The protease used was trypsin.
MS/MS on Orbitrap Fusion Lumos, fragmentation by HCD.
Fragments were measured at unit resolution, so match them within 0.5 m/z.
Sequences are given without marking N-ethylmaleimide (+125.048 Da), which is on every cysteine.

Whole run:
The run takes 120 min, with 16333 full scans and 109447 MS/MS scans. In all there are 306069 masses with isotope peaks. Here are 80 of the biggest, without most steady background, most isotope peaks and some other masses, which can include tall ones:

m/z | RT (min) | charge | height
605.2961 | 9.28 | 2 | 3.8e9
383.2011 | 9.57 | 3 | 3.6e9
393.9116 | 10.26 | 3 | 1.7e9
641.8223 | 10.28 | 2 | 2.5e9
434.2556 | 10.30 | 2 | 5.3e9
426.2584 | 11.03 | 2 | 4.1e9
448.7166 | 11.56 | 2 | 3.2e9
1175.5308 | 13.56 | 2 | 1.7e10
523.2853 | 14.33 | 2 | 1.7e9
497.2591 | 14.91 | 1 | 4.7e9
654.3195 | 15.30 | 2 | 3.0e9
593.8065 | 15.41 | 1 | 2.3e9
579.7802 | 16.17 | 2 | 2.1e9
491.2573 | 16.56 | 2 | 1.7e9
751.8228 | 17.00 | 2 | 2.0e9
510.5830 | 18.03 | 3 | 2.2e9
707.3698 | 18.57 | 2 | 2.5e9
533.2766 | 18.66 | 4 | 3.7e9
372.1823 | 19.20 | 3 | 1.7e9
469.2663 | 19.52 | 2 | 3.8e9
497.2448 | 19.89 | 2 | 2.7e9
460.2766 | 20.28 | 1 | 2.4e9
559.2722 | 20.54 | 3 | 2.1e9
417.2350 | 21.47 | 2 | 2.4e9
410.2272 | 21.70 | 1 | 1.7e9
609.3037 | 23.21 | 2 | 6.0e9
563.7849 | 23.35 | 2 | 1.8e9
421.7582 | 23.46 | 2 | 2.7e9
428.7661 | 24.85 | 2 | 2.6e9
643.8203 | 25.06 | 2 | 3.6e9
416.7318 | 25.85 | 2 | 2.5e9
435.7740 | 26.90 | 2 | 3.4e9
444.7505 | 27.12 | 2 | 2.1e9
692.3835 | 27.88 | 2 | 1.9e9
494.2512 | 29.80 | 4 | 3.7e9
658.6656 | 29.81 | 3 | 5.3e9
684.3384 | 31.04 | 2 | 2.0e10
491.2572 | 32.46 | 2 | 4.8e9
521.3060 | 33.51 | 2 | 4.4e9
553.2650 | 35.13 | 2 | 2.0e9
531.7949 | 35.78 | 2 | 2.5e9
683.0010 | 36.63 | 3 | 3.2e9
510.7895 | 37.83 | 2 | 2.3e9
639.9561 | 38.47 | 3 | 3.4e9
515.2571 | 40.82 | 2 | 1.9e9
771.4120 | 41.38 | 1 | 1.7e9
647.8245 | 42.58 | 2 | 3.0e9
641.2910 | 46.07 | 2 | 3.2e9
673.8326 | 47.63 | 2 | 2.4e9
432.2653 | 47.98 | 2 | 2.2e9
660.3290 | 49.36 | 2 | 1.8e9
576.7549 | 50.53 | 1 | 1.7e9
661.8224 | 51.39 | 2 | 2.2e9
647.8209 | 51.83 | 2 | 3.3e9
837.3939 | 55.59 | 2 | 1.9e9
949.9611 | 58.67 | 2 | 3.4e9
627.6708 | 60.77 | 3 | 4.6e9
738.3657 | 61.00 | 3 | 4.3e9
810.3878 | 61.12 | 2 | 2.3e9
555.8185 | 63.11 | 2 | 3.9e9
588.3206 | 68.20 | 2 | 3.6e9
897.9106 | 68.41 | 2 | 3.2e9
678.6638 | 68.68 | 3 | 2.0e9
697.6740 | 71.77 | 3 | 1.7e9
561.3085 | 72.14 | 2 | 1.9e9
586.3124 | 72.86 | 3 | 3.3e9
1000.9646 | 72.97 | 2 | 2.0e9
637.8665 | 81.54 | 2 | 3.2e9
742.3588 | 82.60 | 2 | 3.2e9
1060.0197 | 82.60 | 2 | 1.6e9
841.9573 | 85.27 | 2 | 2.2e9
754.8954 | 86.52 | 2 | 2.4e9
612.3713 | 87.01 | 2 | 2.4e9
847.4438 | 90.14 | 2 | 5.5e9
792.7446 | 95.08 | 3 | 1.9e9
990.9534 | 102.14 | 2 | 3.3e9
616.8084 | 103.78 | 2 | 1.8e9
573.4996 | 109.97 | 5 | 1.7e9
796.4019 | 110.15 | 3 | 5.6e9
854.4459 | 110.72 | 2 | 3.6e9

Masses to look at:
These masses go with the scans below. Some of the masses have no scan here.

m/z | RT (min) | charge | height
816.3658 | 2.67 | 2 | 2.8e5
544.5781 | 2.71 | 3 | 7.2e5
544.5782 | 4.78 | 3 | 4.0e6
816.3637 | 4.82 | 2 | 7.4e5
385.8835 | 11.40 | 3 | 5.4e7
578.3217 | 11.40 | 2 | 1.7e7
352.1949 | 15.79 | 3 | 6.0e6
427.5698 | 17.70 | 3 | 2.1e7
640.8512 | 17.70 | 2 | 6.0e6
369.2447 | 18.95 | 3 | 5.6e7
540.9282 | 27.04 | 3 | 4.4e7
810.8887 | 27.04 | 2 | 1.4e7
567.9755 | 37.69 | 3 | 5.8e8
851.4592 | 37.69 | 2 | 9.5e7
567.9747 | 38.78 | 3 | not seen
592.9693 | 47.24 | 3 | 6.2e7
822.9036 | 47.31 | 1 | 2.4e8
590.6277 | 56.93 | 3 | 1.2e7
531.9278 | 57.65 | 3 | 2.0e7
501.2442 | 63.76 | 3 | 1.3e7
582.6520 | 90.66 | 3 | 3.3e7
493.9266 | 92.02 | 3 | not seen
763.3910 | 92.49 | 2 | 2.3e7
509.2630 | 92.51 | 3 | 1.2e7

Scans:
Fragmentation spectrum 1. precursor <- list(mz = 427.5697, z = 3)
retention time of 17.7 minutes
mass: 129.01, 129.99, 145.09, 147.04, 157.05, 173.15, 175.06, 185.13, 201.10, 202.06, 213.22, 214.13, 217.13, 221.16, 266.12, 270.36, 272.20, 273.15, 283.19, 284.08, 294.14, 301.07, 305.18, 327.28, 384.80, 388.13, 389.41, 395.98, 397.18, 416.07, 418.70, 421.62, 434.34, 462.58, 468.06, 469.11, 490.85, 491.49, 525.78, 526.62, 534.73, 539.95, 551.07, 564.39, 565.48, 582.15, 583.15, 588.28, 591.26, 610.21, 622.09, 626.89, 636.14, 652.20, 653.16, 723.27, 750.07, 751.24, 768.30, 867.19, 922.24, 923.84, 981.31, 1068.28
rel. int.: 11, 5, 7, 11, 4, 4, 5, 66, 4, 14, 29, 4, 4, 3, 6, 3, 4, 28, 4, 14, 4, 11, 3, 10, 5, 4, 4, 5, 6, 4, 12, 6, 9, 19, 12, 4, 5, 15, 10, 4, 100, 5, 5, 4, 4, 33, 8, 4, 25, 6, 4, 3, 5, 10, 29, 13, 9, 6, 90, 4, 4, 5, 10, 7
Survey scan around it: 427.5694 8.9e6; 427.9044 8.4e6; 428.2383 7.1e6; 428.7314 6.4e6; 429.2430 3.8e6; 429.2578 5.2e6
Peak labels: [(534.73, "y11++"), (768.30, "y7+"), (185.13, "a2+"), (582.15, "y5+"), (653.16, "y6+"), (213.22, "b2+"), (591.26, "y12++"), (462.58, "y9++"), (491.49, "y10++"), (284.08, "y2+"), (468.06, "y4+"), (147.04, "y1+"), (129.01, "y1-H2O+"), (525.78, "y11-H2O++"), (327.28, "y6++"), (981.31, "y10+"), (434.34, "y8++"), (583.15, "y5+ isotope"), (1068.28, "y11+"), (610.21, "b7-H2O+"), (266.12, "y2-H2O+"), (397.18, "y3+"), (384.80, "y7++"), (469.11, "y4+ isotope"), (272.20, "a3+")]
Best match: VLSGGVDANALHK
Match confidence: 99%
Not ruled out: none in contention

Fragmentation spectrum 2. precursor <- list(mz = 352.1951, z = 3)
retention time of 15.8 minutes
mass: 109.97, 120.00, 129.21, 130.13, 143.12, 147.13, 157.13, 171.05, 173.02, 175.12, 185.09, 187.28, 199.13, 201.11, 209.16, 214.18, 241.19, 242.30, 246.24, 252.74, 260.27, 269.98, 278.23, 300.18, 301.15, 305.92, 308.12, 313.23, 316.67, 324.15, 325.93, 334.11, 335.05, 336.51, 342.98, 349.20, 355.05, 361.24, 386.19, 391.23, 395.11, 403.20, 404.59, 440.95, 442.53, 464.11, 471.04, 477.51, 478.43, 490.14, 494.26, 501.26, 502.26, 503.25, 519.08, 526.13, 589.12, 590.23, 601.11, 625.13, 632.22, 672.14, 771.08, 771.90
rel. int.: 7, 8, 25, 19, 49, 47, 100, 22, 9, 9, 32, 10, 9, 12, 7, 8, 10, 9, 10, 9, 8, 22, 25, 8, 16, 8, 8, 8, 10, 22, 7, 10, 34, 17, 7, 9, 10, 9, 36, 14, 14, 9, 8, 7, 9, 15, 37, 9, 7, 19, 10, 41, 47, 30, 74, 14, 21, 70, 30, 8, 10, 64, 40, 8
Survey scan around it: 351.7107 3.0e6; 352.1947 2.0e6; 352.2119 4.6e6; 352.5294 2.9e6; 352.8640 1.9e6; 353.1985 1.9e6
Peak labels: [(672.14, "y6+"), (143.12, "a2+"), (147.13, "y1+"), (771.08, "y7+"), (471.04, "y9++"), (386.19, "y7++"), (601.11, "y5+"), (278.23, "y2+"), (171.05, "b2+"), (336.51, "y6++"), (301.15, "y5++"), (464.11, "y4+"), (442.53, "y8++"), (175.12, "y3++"), (349.20, "y3+"), (771.90, "y7+ isotope"), (109.97, "imm H")]
Best match: IGLVAHDAMK
Match confidence: 99%
Not ruled out: none in contention

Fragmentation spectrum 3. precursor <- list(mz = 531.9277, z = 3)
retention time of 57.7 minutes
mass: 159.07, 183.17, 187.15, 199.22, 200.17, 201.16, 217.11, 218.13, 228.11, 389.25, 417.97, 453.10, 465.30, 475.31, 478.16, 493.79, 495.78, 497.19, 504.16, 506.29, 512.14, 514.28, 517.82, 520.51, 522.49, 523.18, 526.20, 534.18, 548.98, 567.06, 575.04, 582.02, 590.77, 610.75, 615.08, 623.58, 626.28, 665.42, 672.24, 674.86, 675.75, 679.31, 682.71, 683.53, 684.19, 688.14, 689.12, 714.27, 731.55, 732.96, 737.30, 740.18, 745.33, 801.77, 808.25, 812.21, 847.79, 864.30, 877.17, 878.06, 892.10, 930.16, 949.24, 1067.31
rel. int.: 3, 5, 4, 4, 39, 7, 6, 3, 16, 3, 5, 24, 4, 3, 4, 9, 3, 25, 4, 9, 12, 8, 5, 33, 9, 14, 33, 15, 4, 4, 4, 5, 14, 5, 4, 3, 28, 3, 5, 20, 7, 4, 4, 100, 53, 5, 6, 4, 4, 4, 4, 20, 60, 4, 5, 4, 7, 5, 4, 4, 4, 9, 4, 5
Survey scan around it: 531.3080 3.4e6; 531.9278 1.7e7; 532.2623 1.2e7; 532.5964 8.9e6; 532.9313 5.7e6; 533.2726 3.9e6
Peak labels: [(683.53, "y12++"), (200.17, "a2+ or y2-H2O+"), (526.20, "precursor-H2O+++"), (626.28, "y11++"), (674.86, "y12-H2O++"), (740.18, "y13++"), (228.11, "b2+"), (534.18, "y9++"), (590.77, "y10++"), (478.16, "y4+"), (714.27, "y6+")]
Best match: NLDAIHDTVHEMAK
Match confidence: 99%
Not ruled out: none in contention

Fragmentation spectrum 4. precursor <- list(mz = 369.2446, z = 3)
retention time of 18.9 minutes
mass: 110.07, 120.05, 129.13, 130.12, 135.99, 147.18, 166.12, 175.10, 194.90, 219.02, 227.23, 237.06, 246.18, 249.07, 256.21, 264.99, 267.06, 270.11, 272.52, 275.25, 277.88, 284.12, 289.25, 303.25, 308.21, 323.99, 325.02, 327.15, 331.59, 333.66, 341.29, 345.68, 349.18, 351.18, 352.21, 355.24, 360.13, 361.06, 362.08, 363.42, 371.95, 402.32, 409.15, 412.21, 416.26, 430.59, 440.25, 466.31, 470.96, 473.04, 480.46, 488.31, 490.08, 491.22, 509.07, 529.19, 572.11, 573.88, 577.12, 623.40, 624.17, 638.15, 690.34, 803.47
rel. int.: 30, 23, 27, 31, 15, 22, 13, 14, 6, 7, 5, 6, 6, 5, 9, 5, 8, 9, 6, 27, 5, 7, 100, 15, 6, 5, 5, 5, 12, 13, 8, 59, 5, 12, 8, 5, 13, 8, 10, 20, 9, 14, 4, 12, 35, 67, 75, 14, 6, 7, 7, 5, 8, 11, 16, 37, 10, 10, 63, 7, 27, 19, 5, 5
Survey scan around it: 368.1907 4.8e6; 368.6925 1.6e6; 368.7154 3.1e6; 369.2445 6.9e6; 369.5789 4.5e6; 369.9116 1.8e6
Peak labels: [(289.25, "b5++"), (440.25, "b4+"), (430.59, "b8++"), (577.12, "b5+"), (345.68, "b6++"), (529.19, "y5+"), (416.26, "y4+"), (110.07, "imm H"), (147.18, "y1+"), (363.42, "precursor-H2O+++"), (303.25, "y3+"), (402.32, "b7++"), (333.66, "y6++"), (351.18, "b3-H2O+"), (256.21, "b2+"), (341.29, "a3+"), (480.46, "b9++"), (246.18, "y2+"), (690.34, "b6+"), (803.47, "b7+")]
Best match: RVLAHLLGVK
Match confidence: 99%
Not ruled out: none in contention

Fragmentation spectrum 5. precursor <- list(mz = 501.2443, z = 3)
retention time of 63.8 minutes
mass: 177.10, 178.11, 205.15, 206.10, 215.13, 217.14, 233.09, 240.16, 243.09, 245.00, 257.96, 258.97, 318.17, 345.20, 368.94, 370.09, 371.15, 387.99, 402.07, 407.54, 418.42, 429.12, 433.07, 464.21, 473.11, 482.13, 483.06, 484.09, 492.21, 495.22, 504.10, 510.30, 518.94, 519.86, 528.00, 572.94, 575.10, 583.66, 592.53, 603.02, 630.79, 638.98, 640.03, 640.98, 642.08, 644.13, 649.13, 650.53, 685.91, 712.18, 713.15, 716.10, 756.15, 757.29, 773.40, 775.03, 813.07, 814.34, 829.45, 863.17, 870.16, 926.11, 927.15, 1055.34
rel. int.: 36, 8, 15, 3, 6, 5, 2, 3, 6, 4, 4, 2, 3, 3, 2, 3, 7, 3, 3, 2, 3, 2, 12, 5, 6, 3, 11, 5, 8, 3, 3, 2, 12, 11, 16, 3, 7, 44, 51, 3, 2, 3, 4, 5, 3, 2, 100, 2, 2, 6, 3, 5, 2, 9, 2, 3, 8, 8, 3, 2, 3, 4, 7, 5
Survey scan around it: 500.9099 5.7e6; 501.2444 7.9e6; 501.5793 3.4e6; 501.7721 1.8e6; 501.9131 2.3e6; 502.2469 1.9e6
Peak labels: [(649.13, "y10++"), (592.53, "y9++"), (583.66, "y9-NH3++ or y9-H2O++"), (177.10, "a2+"), (528.00, "y8++"), (205.15, "b2+"), (433.07, "y10+++"), (518.94, "y8-H2O++ or y8-NH3++"), (813.07, "y6+"), (575.10, "b5+"), (712.18, "y5+"), (640.98, "y4+"), (257.96, "y2-H2O+"), (713.15, "y5+ isotope"), (504.10, "y3+"), (318.17, "b3+"), (429.12, "b4-H2O+")]
Best match: GFIEQLTAHCEK with an M+1 precursor
Match confidence: 99%
Not ruled out: none in contention

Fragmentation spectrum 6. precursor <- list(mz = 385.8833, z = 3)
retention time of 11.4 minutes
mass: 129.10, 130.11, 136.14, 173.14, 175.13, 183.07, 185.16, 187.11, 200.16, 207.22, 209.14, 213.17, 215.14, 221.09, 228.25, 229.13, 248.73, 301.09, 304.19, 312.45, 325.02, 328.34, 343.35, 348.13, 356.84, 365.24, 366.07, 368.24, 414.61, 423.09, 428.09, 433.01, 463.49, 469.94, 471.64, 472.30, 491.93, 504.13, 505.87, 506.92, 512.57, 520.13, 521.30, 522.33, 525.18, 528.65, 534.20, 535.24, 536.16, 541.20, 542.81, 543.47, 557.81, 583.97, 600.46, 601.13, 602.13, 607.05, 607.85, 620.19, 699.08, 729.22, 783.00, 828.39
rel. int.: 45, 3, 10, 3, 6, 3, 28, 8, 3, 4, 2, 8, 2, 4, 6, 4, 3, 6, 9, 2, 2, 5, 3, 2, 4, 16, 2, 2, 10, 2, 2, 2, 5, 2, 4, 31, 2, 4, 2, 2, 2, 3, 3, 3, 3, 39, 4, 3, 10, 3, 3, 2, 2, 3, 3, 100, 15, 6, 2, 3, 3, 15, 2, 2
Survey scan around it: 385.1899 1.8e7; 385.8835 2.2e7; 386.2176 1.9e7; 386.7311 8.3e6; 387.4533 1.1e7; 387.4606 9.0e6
Peak labels: [(601.13, "y5+"), (528.65, "y9++"), (472.30, "y8++"), (185.16, "a2+"), (365.24, "y6++"), (729.22, "y6+"), (602.13, "y5+ isotope"), (414.61, "y7++"), (304.19, "y2+"), (213.17, "b2+"), (175.13, "y1+"), (328.34, "b3+"), (504.13, "y4+"), (828.39, "y7+")]
Best match: VLDVKPAEER
Match confidence: 99%
Not ruled out: none in contention

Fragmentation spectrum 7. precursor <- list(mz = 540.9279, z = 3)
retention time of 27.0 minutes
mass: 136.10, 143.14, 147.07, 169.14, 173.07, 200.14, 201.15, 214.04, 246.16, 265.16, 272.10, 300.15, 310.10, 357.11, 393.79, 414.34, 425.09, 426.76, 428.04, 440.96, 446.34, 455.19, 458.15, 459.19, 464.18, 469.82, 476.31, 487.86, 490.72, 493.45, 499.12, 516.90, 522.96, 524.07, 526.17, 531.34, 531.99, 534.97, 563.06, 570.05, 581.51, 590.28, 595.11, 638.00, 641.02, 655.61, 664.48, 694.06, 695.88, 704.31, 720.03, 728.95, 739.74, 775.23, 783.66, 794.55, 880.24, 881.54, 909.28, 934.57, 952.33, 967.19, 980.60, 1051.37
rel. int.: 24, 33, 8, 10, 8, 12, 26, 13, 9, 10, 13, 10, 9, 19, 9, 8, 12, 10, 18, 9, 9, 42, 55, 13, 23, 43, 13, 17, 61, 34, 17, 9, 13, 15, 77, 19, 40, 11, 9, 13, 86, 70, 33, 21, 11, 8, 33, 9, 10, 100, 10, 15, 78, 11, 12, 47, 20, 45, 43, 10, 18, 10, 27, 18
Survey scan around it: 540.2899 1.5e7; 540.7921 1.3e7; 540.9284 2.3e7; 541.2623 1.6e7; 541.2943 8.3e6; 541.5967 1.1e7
Peak labels: [(704.31, "y12++"), (739.74, "y13++"), (526.17, "y10++"), (590.28, "y11++"), (490.72, "y9++"), (458.15, "y3+"), (909.28, "y8+"), (469.82, "y12+++"), (455.19, "y8++"), (493.45, "y13+++"), (143.14, "b2+"), (595.11, "y4+"), (980.60, "y9+"), (1051.37, "y10+"), (459.19, "y3+ isotope"), (570.05, "b5+"), (214.04, "b3+"), (534.97, "precursor-H2O+++"), (641.02, "b6+"), (775.23, "y14++"), (426.76, "y7++")]
Best match: AAACQAAGGTVHPWR
Match confidence: 99%
Not ruled out: none in contention

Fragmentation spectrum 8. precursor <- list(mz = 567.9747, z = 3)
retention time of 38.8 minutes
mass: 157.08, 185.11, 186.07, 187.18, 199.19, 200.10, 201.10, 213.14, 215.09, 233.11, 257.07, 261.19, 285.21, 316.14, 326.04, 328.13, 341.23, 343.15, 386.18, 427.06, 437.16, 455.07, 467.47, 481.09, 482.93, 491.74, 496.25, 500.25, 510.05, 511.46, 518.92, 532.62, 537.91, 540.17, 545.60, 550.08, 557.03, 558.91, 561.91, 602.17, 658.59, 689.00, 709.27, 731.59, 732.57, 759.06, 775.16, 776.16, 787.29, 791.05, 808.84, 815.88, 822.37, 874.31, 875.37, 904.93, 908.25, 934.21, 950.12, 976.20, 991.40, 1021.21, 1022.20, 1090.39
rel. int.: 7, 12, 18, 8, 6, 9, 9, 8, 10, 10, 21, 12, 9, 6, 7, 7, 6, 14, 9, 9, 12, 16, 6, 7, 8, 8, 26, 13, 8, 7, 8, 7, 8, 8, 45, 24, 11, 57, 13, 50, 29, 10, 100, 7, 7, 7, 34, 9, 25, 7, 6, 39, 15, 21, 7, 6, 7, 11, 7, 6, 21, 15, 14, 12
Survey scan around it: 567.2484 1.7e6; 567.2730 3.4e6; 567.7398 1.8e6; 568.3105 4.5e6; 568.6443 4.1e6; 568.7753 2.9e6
Peak labels: [(709.27, "y13++"), (602.17, "y11++"), (545.60, "y10++"), (815.88, "y16++"), (496.25, "y9++"), (787.29, "y15++"), (991.40, "y9+"), (257.07, "a4+"), (186.07, "b3+"), (561.91, "precursor-H2O+++"), (1090.39, "y10+"), (934.21, "y8+"), (285.21, "b4+ or y2-H2O+"), (386.18, "b5+"), (759.06, "y14++"), (481.09, "b6-H2O+")]
Best match: AGGVTLLVGSDDTNVRK
Match confidence: 99%
Not ruled out: none in contention

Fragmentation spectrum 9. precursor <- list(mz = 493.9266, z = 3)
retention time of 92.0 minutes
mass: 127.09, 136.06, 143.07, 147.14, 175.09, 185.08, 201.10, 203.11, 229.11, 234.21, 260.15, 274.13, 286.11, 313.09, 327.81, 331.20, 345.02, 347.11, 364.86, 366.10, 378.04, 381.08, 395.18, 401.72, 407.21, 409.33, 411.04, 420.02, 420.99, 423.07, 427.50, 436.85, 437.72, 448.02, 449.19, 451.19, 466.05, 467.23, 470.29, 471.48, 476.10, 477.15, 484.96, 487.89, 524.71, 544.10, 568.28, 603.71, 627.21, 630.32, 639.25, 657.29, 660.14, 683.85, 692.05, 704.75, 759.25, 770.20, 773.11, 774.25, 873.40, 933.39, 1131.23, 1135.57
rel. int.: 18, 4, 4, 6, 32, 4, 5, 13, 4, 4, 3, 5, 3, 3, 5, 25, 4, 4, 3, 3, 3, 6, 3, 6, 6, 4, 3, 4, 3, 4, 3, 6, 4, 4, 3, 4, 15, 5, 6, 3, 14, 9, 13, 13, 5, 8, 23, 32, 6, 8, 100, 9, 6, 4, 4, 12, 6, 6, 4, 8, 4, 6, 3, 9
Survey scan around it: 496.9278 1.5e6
Peak labels: [(639.25, "y11++"), (603.71, "y10++"), (175.09, "a2+"), (568.28, "y9++"), (203.11, "b2+"), (487.89, "precursor-H2O+++"), (704.75, "y12++"), (1135.57, "y9+"), (657.29, "y5+"), (147.14, "y1+"), (407.21, "y3+"), (933.39, "y7+"), (524.71, "y8++"), (185.08, "b2-H2O+"), (345.02, "b4+"), (136.06, "imm Y"), (260.15, "y2+")]
Best match: AMAASDYLLHFIK
Match confidence: 99%
Not ruled out: none in contention

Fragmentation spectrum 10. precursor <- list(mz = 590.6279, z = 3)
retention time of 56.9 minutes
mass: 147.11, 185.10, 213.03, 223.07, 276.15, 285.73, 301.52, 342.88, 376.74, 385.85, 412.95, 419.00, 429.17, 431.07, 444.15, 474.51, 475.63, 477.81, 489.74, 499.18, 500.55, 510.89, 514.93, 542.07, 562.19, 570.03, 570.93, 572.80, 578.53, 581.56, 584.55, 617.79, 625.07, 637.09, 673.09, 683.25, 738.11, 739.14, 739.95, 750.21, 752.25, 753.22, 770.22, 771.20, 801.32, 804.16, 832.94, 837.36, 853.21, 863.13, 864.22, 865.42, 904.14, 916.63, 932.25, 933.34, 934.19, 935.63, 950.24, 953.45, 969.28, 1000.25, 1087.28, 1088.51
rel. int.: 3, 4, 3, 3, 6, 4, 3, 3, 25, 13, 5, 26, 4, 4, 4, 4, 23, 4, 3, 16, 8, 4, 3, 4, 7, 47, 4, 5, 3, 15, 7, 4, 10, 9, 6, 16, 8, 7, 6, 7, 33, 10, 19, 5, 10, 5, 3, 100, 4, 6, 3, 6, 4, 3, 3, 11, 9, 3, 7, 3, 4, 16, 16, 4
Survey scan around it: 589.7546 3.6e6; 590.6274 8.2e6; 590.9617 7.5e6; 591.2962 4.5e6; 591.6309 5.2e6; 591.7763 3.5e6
Peak labels: -
Best match: unidentified

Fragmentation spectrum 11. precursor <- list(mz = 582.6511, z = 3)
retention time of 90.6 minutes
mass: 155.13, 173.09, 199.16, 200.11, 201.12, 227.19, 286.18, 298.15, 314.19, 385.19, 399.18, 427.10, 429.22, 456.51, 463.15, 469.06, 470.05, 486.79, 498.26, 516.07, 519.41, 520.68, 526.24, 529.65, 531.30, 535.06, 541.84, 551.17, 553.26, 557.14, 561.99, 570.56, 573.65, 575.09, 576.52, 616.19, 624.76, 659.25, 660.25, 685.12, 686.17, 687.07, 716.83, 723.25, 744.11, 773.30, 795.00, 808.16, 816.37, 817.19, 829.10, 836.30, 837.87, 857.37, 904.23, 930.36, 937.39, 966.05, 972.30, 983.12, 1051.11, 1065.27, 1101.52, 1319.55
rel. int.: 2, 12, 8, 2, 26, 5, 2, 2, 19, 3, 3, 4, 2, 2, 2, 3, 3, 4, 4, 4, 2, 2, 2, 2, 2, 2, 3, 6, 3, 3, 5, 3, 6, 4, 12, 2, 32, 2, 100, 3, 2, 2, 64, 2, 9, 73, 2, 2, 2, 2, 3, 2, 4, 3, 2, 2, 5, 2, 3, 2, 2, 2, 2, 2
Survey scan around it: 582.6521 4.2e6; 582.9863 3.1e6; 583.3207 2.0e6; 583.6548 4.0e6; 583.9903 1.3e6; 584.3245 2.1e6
Peak labels: [(660.25, "y12++"), (773.30, "y14++"), (716.83, "y13++"), (624.76, "y11++"), (201.12, "b2+"), (314.19, "b3+"), (173.09, "a2+"), (576.52, "precursor-H2O+++"), (744.11, "y7+"), (551.17, "y10++"), (427.10, "b4+"), (516.07, "y14+++"), (486.79, "y9++"), (837.87, "y15++"), (498.26, "b5+"), (857.37, "y8+"), (972.30, "y9+"), (1101.52, "y10+")]
Best match: AELIAFEDLGAEALRK
Match confidence: 99%
Not ruled out: none in contention

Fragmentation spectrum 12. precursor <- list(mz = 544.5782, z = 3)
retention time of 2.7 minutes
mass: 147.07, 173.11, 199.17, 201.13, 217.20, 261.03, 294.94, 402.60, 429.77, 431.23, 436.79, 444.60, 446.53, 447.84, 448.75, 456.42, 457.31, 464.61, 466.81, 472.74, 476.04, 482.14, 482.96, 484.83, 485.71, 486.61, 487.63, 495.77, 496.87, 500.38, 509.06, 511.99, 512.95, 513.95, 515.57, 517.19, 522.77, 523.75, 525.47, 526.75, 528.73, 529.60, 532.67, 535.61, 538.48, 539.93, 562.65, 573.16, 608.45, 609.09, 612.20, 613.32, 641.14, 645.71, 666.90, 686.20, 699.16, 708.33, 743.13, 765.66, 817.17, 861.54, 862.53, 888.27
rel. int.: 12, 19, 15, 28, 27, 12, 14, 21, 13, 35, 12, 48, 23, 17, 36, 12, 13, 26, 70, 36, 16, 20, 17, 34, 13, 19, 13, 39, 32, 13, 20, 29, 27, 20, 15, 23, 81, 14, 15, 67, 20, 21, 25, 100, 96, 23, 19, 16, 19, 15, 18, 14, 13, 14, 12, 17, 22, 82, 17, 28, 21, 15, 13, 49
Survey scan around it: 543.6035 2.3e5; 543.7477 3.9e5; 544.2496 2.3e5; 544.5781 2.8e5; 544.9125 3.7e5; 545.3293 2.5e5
Peak labels: [(538.48, "precursor-H2O+++"), (708.33, "y13++"), (466.81, "y9++"), (472.74, "y13+++"), (217.20, "b2+"), (402.60, "y7++"), (686.20, "b12++"), (609.09, "y11++"), (199.17, "b2-H2O+"), (641.14, "y6+"), (261.03, "y3+"), (147.07, "y1+")]
Best match: TDAQHFGAYQHN(+0.98)GGK
Match confidence: 85%
Not ruled out: TDAQHFGAYQ(+0.98)HNGGK (10%)

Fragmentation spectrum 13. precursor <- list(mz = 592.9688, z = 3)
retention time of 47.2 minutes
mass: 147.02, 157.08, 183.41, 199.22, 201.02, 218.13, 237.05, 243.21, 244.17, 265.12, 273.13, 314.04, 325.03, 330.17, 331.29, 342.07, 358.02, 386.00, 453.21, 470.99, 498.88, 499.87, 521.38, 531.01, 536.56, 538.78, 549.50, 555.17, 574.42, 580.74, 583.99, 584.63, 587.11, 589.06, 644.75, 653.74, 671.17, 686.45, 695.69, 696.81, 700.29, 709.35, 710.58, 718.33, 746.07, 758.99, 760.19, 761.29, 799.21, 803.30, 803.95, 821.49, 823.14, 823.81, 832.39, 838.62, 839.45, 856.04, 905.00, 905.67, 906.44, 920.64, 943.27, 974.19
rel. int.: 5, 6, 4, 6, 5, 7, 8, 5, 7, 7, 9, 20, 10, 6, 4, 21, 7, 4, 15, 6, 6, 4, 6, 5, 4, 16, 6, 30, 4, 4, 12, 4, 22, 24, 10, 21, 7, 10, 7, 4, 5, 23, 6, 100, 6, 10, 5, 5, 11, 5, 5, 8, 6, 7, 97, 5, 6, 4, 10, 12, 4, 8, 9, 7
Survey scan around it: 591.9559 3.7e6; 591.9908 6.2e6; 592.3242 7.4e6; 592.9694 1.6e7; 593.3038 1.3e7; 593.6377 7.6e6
Peak labels: [(718.33, "y13++"), (832.39, "y14++"), (555.17, "y14+++ or y5-NH3+"), (709.35, "y13-H2O++"), (587.11, "precursor-H2O+++"), (342.07, "b2+"), (653.74, "y12++"), (314.04, "a2+ or y3-NH3+"), (538.78, "y10++"), (453.21, "b3-H2O+ or y8++"), (905.67, "y8+"), (218.13, "y2+"), (147.02, "y1+")]
Best match: ICEETGNPHVQLLAK
Match confidence: 99%
Not ruled out: none in contention

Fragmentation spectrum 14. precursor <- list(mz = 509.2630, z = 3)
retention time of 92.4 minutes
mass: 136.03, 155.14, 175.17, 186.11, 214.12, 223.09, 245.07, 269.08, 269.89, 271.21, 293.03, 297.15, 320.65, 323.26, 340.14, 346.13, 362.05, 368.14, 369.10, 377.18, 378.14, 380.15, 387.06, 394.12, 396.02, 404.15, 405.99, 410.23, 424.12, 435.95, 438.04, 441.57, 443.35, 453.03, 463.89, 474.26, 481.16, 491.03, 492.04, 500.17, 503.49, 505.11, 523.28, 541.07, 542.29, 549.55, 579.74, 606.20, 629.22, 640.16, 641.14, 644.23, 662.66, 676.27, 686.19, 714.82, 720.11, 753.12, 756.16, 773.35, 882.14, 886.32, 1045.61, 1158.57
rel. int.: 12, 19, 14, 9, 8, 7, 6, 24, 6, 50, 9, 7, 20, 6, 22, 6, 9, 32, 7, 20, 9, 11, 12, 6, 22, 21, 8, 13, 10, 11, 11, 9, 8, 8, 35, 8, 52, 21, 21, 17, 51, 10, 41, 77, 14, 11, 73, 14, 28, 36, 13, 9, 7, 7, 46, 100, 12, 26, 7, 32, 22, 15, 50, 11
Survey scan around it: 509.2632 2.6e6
Peak labels: [(714.82, "y12++"), (541.07, "y4+"), (579.74, "y9++"), (481.16, "b5+"), (503.49, "precursor-H2O+++"), (1045.61, "y8+"), (271.21, "y4++"), (686.19, "y11++"), (523.28, "y8++"), (640.16, "y5+"), (368.14, "b4+"), (773.35, "b7+"), (629.22, "y10++"), (269.08, "b3+"), (340.14, "a4+"), (404.15, "y3+"), (320.65, "y5++"), (377.18, "y6++"), (155.14, "b2+"), (886.32, "b8+"), (175.17, "y1+"), (641.14, "y5+ isotope"), (136.03, "imm Y"), (1158.57, "y9+"), (441.57, "y7++"), (644.23, "b6+"), (369.10, "b4+ isotope"), (676.27, "b12++")]
Best match: PGNVIYELVHNDR
Match confidence: 99%
Not ruled out: none in contention

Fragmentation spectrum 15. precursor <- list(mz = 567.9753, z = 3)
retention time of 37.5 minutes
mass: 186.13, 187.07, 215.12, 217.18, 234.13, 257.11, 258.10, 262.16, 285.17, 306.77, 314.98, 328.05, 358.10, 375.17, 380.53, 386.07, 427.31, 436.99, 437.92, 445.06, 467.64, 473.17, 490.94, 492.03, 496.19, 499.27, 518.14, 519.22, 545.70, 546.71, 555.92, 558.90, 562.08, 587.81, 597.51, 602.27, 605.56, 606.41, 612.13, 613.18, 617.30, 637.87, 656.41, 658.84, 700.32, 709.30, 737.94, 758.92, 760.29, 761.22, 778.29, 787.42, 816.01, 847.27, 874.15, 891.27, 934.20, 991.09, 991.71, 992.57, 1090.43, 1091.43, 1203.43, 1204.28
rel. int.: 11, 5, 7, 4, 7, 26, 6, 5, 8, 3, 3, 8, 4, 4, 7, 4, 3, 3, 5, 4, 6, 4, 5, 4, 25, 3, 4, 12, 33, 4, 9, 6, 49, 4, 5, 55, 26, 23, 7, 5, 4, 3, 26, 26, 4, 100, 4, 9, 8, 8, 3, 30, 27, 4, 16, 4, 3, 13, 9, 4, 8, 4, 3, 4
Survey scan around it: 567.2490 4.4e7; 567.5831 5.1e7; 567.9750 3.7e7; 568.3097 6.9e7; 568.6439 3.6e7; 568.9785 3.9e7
Same precursor as scan 8. Recurring here: that scan's y9++, y10+, y10++, y11++, y13++, y14++, y15++ and y16++.
Peak labels: [(709.30, "y13++"), (602.27, "y11++"), (562.08, "precursor-H2O+++"), (545.70, "y10++"), (787.42, "y15++"), (816.01, "y16++"), (658.84, "y12++"), (257.11, "a4+"), (496.19, "y9++"), (186.13, "b3+"), (758.92, "y14++"), (991.71, "y9+"), (1090.43, "y10+"), (992.57, "y9+ isotope"), (1091.43, "y10+ isotope"), (617.30, "y5+"), (386.07, "b5+")]
Best match: AGGVTLLVGSDDTNVRK
Match confidence: 99%
Not ruled out: none in contention

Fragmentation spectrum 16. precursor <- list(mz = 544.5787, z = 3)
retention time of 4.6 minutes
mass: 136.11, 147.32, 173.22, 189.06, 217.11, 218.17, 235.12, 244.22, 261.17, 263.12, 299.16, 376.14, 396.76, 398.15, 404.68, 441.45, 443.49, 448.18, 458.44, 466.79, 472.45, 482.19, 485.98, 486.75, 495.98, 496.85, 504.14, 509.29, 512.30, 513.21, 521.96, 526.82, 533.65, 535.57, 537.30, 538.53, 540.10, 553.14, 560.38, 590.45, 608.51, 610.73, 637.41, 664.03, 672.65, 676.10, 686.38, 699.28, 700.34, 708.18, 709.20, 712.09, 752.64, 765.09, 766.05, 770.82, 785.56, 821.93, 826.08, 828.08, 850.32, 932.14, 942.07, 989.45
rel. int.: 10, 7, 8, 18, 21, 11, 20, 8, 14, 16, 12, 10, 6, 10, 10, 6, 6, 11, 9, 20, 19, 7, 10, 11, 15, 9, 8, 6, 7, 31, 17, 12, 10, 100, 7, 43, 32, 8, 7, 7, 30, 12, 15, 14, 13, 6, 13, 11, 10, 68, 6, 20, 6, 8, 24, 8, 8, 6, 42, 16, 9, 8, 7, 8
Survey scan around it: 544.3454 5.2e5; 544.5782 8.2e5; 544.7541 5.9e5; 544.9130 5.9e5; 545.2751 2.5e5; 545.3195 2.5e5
The same precursor as scan 12, but 2 min later. Recurring here: that scan's b2+, b12++, y3+, y9++ and y13++.
Peak labels: [(708.18, "y13++"), (538.53, "precursor-H2O+++"), (540.10, "y10++"), (513.21, "y5+"), (766.05, "y14++"), (217.11, "b2+"), (466.79, "y9++"), (261.17, "y3+"), (686.38, "b12++"), (376.14, "y4+"), (398.15, "b4-H2O+"), (136.11, "imm Y"), (553.14, "b5+"), (244.22, "y3-NH3+"), (560.38, "b10++")]
Best match: TDAQHFGAYQHN(+0.98)GGK
Match confidence: 99%
Not ruled out: none in contention

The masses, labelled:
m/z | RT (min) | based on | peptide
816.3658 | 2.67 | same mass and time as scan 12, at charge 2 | TDAQHFGAYQHN(+0.98)GGK (site uncertain)
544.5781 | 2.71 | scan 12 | TDAQHFGAYQHN(+0.98)GGK (site uncertain)
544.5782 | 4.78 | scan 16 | TDAQHFGAYQHN(+0.98)GGK
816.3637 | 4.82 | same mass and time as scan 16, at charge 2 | TDAQHFGAYQHN(+0.98)GGK
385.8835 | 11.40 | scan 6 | VLDVKPAEER
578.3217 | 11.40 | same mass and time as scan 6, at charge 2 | VLDVKPAEER
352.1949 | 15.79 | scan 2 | IGLVAHDAMK
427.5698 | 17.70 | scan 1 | VLSGGVDANALHK
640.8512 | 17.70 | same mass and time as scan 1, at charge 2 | VLSGGVDANALHK
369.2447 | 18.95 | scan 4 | RVLAHLLGVK
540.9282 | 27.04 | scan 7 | AAACQAAGGTVHPWR
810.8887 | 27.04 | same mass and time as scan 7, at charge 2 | AAACQAAGGTVHPWR
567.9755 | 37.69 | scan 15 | AGGVTLLVGSDDTNVRK
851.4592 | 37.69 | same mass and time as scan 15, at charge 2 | AGGVTLLVGSDDTNVRK
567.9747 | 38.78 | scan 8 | AGGVTLLVGSDDTNVRK
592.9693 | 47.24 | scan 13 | ICEETGNPHVQLLAK
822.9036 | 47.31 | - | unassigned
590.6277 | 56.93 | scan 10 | unassigned
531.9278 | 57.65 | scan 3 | NLDAIHDTVHEMAK
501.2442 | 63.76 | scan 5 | GFIEQLTAHCEK with an M+1 precursor
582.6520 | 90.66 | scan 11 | AELIAFEDLGAEALRK
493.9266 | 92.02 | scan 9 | AMAASDYLLHFIK
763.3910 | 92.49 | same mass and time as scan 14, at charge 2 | PGNVIYELVHNDR
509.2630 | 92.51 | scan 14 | PGNVIYELVHNDR